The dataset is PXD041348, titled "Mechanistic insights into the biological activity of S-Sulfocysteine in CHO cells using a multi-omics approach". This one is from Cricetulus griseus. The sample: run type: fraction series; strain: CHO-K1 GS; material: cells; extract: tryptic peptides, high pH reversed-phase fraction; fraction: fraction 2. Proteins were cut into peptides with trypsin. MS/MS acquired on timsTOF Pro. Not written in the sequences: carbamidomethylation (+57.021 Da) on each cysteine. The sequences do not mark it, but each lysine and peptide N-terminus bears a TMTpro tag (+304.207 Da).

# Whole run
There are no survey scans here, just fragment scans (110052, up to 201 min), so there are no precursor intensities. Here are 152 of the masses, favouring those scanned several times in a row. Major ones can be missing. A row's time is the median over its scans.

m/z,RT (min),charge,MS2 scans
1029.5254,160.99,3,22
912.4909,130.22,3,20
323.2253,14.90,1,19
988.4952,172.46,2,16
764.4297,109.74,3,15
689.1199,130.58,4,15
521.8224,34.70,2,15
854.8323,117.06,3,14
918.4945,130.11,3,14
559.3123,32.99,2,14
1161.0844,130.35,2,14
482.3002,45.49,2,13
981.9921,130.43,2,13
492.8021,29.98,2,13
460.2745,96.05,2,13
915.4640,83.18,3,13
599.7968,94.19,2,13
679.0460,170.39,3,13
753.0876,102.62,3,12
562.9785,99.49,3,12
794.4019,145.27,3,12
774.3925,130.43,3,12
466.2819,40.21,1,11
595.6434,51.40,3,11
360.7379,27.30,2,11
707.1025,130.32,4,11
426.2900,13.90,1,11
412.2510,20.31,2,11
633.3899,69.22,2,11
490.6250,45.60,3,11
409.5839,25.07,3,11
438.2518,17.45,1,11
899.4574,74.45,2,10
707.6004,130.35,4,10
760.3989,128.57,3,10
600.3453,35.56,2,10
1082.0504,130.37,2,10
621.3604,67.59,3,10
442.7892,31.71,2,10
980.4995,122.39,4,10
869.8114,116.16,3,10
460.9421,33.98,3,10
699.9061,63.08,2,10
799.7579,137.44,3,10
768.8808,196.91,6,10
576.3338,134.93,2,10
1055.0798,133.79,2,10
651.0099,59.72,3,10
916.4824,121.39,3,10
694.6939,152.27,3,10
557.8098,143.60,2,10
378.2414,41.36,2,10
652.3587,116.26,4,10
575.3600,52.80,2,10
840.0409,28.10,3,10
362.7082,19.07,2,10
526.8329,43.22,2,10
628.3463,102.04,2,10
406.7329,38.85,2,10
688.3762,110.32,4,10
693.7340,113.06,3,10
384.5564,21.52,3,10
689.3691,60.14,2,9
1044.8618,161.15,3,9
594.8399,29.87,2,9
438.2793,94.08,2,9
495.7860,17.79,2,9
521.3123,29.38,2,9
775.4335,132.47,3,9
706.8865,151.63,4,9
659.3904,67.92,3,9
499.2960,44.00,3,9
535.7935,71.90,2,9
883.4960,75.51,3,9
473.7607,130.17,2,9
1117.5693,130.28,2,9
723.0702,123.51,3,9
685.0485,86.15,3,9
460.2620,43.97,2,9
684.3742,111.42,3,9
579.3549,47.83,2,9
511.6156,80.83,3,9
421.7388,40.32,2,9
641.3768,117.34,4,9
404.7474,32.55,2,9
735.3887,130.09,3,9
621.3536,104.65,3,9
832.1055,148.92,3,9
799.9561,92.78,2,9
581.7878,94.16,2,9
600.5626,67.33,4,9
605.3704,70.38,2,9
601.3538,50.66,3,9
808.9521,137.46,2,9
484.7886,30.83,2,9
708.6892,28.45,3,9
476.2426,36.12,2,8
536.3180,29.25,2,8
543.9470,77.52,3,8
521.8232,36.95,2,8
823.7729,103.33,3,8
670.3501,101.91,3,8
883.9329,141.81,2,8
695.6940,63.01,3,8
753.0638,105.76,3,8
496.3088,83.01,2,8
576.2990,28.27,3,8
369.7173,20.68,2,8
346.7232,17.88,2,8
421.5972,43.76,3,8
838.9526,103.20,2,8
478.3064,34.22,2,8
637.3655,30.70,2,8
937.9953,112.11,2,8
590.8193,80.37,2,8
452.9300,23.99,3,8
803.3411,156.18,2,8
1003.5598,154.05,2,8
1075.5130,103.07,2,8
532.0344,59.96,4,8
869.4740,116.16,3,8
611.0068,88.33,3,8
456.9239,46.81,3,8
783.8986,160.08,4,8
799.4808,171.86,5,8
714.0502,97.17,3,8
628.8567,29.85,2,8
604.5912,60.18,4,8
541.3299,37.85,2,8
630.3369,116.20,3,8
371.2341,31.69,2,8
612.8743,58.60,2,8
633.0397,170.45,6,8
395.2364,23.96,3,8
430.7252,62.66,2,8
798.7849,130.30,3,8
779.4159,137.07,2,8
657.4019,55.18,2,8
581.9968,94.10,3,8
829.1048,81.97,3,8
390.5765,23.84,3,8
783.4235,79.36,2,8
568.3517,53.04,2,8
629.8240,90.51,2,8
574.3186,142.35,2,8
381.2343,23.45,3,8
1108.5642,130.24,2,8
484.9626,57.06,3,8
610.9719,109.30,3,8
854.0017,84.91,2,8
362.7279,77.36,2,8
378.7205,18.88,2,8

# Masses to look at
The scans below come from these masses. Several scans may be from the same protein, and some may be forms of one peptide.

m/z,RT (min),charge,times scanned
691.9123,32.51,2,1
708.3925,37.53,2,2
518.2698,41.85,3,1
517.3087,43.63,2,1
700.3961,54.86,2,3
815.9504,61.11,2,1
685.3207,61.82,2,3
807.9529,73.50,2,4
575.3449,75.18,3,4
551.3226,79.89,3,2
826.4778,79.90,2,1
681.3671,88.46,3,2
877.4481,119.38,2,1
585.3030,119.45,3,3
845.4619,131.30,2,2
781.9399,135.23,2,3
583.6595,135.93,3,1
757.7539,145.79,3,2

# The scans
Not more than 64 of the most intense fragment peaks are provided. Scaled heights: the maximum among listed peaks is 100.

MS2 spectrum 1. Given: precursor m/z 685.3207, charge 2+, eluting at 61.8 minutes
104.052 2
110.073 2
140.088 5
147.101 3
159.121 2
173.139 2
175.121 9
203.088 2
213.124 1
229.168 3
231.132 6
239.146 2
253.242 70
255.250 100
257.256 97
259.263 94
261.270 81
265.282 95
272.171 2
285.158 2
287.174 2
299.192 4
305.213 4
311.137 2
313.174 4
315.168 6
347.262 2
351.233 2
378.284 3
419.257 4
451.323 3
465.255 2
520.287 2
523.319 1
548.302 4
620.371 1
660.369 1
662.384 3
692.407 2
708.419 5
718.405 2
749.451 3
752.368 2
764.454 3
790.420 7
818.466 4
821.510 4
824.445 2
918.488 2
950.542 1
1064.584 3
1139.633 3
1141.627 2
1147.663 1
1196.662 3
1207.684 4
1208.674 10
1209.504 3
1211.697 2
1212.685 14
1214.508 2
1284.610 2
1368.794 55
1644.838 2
Peak annotations: -
Candidate: not identified

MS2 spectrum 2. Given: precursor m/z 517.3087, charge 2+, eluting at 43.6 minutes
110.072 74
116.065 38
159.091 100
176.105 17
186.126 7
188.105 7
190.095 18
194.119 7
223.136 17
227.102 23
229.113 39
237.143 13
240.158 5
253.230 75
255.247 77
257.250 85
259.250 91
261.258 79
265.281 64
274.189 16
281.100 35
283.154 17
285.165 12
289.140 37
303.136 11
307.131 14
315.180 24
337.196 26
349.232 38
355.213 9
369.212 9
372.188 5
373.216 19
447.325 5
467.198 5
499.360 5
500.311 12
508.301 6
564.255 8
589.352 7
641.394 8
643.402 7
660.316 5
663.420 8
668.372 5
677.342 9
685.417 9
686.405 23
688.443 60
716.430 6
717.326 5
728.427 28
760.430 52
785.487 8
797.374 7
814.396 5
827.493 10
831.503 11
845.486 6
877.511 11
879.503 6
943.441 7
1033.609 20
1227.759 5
Peak annotations: -
Candidate: unknown

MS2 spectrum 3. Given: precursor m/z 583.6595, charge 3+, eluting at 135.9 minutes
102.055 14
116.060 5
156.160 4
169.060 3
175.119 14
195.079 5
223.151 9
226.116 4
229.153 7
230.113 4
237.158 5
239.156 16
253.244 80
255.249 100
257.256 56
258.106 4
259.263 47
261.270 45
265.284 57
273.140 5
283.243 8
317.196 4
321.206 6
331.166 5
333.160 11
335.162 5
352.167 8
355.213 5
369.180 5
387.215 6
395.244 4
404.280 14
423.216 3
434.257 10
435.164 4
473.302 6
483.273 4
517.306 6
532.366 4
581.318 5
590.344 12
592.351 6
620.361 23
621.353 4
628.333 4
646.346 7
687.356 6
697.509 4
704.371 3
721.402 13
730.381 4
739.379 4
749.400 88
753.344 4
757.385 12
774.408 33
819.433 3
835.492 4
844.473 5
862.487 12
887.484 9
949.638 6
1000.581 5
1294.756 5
Peak annotations:
mz,ion
175.119,y1 +R
517.306,y4 +ITQ
646.346,y5 +E
774.408,y6 +Q
887.484,y7 +I
1000.581,y8 +L
404.280,b1 +V
620.361,b3 +SE
749.400,b4 +E
862.487,b5 +L
628.333,y5-H2O
757.385,y6-NH3
473.302,b2-H2O
844.473,b5-H2O
592.351,a3
721.402,a4
102.055,imm E
Candidate: VSEELIQEITQR - 99%

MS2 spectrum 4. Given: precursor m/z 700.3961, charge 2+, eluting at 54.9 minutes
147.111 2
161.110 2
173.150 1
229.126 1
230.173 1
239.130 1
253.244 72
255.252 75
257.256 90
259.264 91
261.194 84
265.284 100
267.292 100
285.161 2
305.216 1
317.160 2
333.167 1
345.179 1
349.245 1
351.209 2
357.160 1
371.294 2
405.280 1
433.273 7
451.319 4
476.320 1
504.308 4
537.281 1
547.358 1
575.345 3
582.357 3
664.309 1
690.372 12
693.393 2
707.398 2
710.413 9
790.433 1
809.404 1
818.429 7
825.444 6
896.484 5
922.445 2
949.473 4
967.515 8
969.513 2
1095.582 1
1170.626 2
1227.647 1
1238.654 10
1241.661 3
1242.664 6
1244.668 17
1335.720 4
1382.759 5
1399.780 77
Peak annotations:
mz,ion
451.319,y1 +K
582.357,y2 +M
710.413,y3 +Q
825.444,y4 +D
896.484,y5 +A
967.515,y6 +A
433.273,b1 +Q
504.308,b2 +A
575.345,b3 +A
690.372,b4 +D
818.429,b5 +Q
949.473,b6 +M
693.393,y3-NH3
405.280,a1
790.433,a5
1399.780,precursor
305.216,whole tag
Candidate: QAADQMK - 90%

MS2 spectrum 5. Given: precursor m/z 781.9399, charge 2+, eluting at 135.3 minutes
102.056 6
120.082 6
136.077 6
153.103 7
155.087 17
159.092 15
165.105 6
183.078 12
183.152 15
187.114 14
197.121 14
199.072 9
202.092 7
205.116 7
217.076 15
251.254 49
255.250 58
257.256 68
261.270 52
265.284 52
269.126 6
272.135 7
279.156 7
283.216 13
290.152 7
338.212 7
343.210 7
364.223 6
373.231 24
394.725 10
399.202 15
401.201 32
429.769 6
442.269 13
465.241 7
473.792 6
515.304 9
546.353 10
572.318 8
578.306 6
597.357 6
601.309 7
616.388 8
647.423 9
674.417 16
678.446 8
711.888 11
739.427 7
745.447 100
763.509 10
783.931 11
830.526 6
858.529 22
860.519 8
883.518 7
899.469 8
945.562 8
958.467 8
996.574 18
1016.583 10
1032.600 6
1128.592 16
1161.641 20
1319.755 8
Peak annotations:
mz,ion
546.353,b2 +QL
674.417,b3 +Q
745.447,b4 +A
858.529,b5 +L
945.562,b6 +S
1032.600,b7 +S
1161.641,b8 +E
Candidate: QLQALSSELAQA - 98%

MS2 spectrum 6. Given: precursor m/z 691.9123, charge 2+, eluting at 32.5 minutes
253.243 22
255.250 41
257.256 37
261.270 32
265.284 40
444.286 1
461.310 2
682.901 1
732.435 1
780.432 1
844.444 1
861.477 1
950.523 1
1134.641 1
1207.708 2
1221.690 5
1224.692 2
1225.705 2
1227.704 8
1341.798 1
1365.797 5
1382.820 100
Peak annotations:
mz,ion
780.432,y4
461.310,b1 +R
732.435,b4 +AAE
861.477,b5 +E
844.444,b5-NH3
682.901,precursor-H2O++
1382.820,precursor
Candidate: RAAEEAK - 90%

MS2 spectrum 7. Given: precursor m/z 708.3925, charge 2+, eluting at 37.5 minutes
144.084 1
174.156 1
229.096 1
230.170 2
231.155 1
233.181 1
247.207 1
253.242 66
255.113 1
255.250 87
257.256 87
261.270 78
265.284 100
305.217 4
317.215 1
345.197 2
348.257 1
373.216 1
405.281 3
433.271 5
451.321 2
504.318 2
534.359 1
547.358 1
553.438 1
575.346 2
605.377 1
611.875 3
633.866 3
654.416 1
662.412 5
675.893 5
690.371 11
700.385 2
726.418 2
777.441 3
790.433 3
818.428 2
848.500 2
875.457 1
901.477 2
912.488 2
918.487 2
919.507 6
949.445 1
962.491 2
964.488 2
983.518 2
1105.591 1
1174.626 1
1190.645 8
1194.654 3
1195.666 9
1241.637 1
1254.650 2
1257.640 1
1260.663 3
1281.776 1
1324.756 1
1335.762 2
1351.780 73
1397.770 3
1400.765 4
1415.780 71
Relative to scan 4, the neutral mass is about 15.99 Da heavier. The peaks in common include that scan's b1, b2, b3, b4, b5 and y1. Shifted by that mass: that scan's y3 to 726.418, y5 to 912.488, y6 to 983.518.
Peak annotations:
mz,ion
451.321,y1 +K
726.418,y3 +QM(+15.99)
912.488,y5 +AD
983.518,y6 +A
433.271,b1 +Q
504.318,b2 +A
575.346,b3 +A
690.371,b4 +D
818.428,b5 +Q
534.359,y2-CH4SO
777.441,y4-CH4SO
901.477,b6-CH4SO
405.281,a1
547.358,a3
1415.780,precursor
305.217,whole tag
Candidate: QAADQM(+15.99)K - 90%

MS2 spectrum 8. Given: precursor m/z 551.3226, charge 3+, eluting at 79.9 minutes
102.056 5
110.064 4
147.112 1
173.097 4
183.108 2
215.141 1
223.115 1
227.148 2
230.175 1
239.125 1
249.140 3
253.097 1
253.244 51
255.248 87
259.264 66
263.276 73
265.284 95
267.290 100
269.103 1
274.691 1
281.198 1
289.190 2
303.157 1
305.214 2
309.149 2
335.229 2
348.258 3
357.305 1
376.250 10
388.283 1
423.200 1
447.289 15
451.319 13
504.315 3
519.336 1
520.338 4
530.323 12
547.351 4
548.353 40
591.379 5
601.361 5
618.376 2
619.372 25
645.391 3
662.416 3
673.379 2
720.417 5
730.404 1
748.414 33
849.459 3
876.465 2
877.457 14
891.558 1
Peak annotations:
mz,ion
451.319,y1 +K
274.691,y2++ +P
662.416,y3 +N
376.250,b1 +A
447.289,b2 +A
619.372,b4 +TA
748.414,b5 +E
877.457,b6 +E
645.391,y3-NH3
530.323,b3-H2O
601.361,b4-H2O
730.404,b5-H2O
348.258,a1
520.338,a3
591.379,a4
720.417,a5
849.459,a6
102.056,imm E
305.214,whole tag
Candidate: AATAEELNPK - 99%

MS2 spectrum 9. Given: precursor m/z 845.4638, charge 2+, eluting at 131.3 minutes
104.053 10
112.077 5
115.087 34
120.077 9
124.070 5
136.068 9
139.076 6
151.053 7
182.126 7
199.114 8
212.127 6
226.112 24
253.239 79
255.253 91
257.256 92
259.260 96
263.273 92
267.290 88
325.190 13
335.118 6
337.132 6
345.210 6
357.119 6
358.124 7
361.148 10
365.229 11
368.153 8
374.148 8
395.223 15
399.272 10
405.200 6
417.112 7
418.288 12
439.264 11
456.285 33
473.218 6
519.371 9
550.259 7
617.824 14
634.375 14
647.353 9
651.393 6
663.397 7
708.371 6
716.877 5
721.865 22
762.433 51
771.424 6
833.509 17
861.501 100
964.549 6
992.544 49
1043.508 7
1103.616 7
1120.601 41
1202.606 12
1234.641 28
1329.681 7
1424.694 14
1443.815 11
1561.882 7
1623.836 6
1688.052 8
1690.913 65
Peak annotations:
mz,ion
456.285,y4
634.375,b3 +LTD
762.433,b4 +Q
861.501,b5 +V
992.544,b6 +M
1120.601,b7 +Q
1234.641,b8 +N
833.509,a5
964.549,a6
325.190,PQV internal
374.148,MQN internal
473.218,VMQN internal
104.053,imm M
Candidate: LTDQVMQNPQVL - 99%

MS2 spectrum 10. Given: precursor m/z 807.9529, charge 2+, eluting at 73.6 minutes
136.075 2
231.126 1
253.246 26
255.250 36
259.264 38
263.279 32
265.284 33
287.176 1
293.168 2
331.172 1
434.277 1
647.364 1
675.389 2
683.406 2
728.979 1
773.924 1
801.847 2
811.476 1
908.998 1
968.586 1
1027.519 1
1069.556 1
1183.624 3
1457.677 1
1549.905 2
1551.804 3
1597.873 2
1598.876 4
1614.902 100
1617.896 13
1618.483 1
Peak annotations:
mz,ion
683.406,y3 +TMK
811.476,y4 +Q
1069.556,y6 +EE
675.389,b3 +QIE
1614.902,precursor
Candidate: QIEEQTMK - 90%

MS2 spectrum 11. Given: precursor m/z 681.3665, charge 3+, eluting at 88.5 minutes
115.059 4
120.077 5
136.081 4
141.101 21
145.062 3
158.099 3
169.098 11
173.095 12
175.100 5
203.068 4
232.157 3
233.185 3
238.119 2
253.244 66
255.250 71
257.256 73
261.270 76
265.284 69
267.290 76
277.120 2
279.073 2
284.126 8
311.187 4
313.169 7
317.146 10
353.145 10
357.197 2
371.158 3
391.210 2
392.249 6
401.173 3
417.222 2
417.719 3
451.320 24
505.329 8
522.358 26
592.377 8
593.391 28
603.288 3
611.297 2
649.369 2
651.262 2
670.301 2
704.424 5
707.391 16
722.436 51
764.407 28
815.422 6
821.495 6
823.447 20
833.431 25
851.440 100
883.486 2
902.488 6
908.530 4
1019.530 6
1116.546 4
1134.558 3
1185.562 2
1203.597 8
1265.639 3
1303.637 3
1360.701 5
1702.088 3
Peak annotations:
mz,ion
451.320,y1 +K
522.358,y2 +A
593.391,y3 +A
722.436,y4 +E
821.495,y5 +V
908.530,y6 +S
392.249,b1 +S
505.329,b2 +L
707.391,b4 +SD
764.407,b5 +G
851.440,b6 +S
1019.530,b8 +PA
1134.558,b9 +D
704.424,y4-H2O
833.431,b6-H2O
1116.546,b9-H2O
1203.597,b10-H2O
823.447,a6
284.126,PAD internal
371.158,SPAD internal
Candidate: SLSDGSPADSVEAAK - 99%

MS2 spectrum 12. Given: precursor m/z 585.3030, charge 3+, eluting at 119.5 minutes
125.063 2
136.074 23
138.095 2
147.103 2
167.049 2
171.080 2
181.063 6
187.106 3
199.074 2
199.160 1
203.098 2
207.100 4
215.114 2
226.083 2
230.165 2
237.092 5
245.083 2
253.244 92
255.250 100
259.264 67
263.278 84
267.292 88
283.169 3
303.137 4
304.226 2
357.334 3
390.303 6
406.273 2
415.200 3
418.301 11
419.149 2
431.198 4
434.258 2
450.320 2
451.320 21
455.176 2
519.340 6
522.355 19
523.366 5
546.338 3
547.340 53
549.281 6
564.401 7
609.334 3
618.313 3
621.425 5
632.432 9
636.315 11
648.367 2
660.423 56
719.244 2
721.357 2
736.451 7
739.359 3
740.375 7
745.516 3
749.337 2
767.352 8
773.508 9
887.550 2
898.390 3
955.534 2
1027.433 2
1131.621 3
Peak annotations:
mz,ion
451.320,y1 +K
564.401,y2 +L
434.258,b1 +E
549.281,b2 +D
636.315,b3 +S
767.352,b4 +M
898.390,b5 +M
1027.433,b6 +E
749.337,b4-H2O
739.359,a4
136.074,imm Y
Candidate: EDSMMEYLK - 90%

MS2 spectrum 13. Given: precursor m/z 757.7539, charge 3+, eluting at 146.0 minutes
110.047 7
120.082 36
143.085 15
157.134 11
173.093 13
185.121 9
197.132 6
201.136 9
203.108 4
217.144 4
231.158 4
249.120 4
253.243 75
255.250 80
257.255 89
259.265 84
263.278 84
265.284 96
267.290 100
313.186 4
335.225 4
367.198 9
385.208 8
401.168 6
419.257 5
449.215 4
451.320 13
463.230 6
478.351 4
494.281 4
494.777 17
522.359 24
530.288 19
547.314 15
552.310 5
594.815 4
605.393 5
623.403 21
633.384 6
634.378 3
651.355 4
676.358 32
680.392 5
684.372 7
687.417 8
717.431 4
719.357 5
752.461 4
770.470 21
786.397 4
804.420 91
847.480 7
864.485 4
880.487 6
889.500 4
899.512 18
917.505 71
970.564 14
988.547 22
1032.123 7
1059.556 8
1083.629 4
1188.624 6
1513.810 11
Peak annotations:
mz,ion
451.320,y1 +K
522.359,y2 +A
623.403,y3 +T
770.470,y4 +F
899.512,y5 +E
970.564,y6 +A
1083.629,y7 +L
419.257,b1 +N
547.314,b2 +Q
676.358,b3 +E
804.420,b4 +Q
917.505,b5 +L
988.547,b6 +A
1059.556,b7 +A
1188.624,b8 +E
605.393,y3-H2O
752.461,y4-H2O
530.288,b2-NH3
786.397,b4-H2O
889.500,a5
313.186,QLA internal
385.208,LAAE internal
120.082,imm F
Candidate: NQEQLAAELAEFTAK - 99%

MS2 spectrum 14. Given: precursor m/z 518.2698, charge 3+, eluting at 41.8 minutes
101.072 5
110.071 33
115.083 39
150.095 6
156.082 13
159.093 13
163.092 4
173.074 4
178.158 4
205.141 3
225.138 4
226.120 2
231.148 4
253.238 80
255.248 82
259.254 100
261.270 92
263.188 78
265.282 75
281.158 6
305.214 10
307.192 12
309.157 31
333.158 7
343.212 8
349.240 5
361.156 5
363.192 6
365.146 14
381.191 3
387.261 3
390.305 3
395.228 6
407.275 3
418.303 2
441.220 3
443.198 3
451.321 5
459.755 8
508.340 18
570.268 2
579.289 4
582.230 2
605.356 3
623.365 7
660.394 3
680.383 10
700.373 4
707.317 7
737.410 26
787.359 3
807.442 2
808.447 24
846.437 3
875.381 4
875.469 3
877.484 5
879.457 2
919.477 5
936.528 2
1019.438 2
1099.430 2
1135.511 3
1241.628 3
Peak annotations:
mz,ion
441.220,y3 +EHR
570.268,y4 +E
707.317,y5 +H
1135.511,y8 +QNW
418.303,b1 +I
660.394,b3 +QN
1241.628,b7
875.381,y6-H2O
390.305,a1
101.072,imm Q
110.071,imm H
159.093,imm W
305.214,whole tag
Candidate: IQNWHEEHR - 90%

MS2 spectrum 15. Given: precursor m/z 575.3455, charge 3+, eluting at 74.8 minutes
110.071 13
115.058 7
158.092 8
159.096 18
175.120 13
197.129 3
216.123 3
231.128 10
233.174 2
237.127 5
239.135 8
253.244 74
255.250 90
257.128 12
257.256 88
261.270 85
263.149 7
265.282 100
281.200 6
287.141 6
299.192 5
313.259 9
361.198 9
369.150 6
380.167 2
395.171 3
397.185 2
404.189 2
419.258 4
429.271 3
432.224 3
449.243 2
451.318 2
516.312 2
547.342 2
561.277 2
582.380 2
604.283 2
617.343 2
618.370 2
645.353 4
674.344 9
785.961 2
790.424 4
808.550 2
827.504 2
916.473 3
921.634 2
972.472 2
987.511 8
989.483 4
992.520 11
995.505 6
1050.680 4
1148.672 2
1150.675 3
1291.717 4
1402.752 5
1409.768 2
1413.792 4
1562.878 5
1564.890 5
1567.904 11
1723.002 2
Peak annotations:
mz,ion
175.120,y1 +R
432.224,y3 +QE
674.344,y5 +LE
916.473,y7 +LE
987.511,y8 +A
808.550,b2 +KA
921.634,b3 +L
1050.680,b4 +E
582.380,b5++ +L
158.092,y1-NH3
Candidate: KALELEQER - 90%

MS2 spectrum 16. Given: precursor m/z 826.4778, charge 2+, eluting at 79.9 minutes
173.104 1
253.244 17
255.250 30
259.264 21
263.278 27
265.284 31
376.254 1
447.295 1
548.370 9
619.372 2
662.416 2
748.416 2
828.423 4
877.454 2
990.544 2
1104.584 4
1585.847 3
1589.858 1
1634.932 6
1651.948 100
Same neutral mass as scan 8, in a different charge state and at about the same time. Recurring here: scan 8's b1, b2, b4, b5, b6 and y3.
Peak annotations:
mz,ion
548.370,y2 +PK
662.416,y3 +N
376.254,b1 +A
447.295,b2 +A
619.372,b4 +TA
748.416,b5 +E
877.454,b6 +E
990.544,b7 +L
1104.584,b8 +N
1651.948,precursor
Candidate: AATAEELNPK - 90%

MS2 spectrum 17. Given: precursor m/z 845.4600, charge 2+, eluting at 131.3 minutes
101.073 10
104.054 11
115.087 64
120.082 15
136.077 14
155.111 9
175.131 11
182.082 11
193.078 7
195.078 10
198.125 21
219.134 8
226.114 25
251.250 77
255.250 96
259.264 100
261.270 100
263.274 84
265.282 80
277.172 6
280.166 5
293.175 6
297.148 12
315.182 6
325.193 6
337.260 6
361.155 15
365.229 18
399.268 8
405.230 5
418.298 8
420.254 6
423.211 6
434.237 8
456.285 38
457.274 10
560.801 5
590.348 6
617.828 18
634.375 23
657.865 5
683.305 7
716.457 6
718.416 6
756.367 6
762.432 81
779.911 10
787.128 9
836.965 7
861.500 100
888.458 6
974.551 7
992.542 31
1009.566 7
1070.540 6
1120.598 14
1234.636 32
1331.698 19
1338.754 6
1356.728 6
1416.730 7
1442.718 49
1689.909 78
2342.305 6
Same precursor as scan 9 and at about the same time. The peaks in common include scan 9's b3, b4, b5, b6, b7, b8 and y4.
Peak annotations:
mz,ion
456.285,y4
418.298,b1 +L
634.375,b3 +TD
762.432,b4 +Q
861.500,b5 +V
992.542,b6 +M
1120.598,b7 +Q
1234.636,b8 +N
1331.698,b9 +P
1442.718,b10-NH3
1689.909,precursor
104.054,imm M
Candidate: LTDQVMQNPQVL - 99%

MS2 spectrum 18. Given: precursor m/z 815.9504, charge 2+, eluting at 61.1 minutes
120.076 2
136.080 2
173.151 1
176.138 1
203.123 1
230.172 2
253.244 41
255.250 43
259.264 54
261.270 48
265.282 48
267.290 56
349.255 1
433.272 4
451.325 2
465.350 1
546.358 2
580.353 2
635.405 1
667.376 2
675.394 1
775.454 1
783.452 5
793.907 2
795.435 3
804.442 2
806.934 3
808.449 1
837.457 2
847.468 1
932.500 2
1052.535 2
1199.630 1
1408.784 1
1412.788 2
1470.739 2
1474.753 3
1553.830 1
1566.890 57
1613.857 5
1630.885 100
Peak annotations:
mz,ion
451.325,y1 +K
433.272,b1 +Q
546.358,b2 +I
675.394,b3 +E
804.442,b4 +E
932.500,b5 +Q
635.405,y3-CH4SO
1630.885,precursor
Candidate: QIEEQTM(+15.99)K - 90%
Probable second peptide in the scan: QFSQQEEK (2+), giving b3 667.376, b4 795.435, b6 1052.535, y7 1199.630

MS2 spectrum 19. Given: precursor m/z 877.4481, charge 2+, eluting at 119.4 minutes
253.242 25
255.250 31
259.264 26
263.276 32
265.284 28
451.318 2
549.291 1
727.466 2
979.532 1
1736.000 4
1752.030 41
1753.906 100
Peak annotations:
mz,ion
451.318,y1 +K
727.466,y3 +YL
549.291,b2 +ED
1753.906,precursor
Candidate: EDSMMEYLK - 90%

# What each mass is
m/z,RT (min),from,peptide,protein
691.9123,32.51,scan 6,RAAEEAK,Radixin (A0A061I5M2)
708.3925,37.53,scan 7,QAADQM(+15.99)K,Radixin (A0A061I5M2)
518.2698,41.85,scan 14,IQNWHEEHR,Radixin (A0A061I5M2)
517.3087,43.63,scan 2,unknown,-
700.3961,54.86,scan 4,QAADQMK,Radixin (A0A061I5M2)
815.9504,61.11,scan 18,QIEEQTM(+15.99)K,Radixin (A0A061I5M2)
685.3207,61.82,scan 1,unknown,-
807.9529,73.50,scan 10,QIEEQTMK,Radixin (A0A061I5M2)
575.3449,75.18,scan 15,KALELEQER,Radixin (A0A061I5M2)
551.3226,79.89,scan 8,AATAEELNPK,Nap1l4
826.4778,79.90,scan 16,AATAEELNPK,Nap1l4
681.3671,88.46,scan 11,SLSDGSPADSVEAAK,Nap1l4
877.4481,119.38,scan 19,EDSMMEYLK,Radixin (A0A061I5M2)
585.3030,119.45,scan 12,EDSMMEYLK,Radixin (A0A061I5M2)
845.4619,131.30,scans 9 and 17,LTDQVMQNPQVL,Nap1l4
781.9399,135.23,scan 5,QLQALSSELAQA,Radixin (A0A061I5M2)
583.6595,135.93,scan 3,VSEELIQEITQR,Radixin (A0A061I5M2)
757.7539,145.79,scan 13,NQEQLAAELAEFTAK,Radixin (A0A061I5M2)

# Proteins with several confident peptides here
- Scans 3, 4, 5, 6, 7, 10, 12, 13, 14, 15, 18 and 19: 9 peptides of Radixin (H671_4g11399, A0A061I5M2). These scans cover residues 148-159, 231-239, 244-252, 412-419, 430-438, 453-459, 465-486 and 586-597 of its 642 residues.
- Scans 8, 9, 11, 16 and 17: 3 peptides of Nucleosome assembly protein 1-like 4 (Nap1l4, A0A8C2MEZ2). These scans cover residues 5-19, 27-38 and 148-157 of its 386 residues.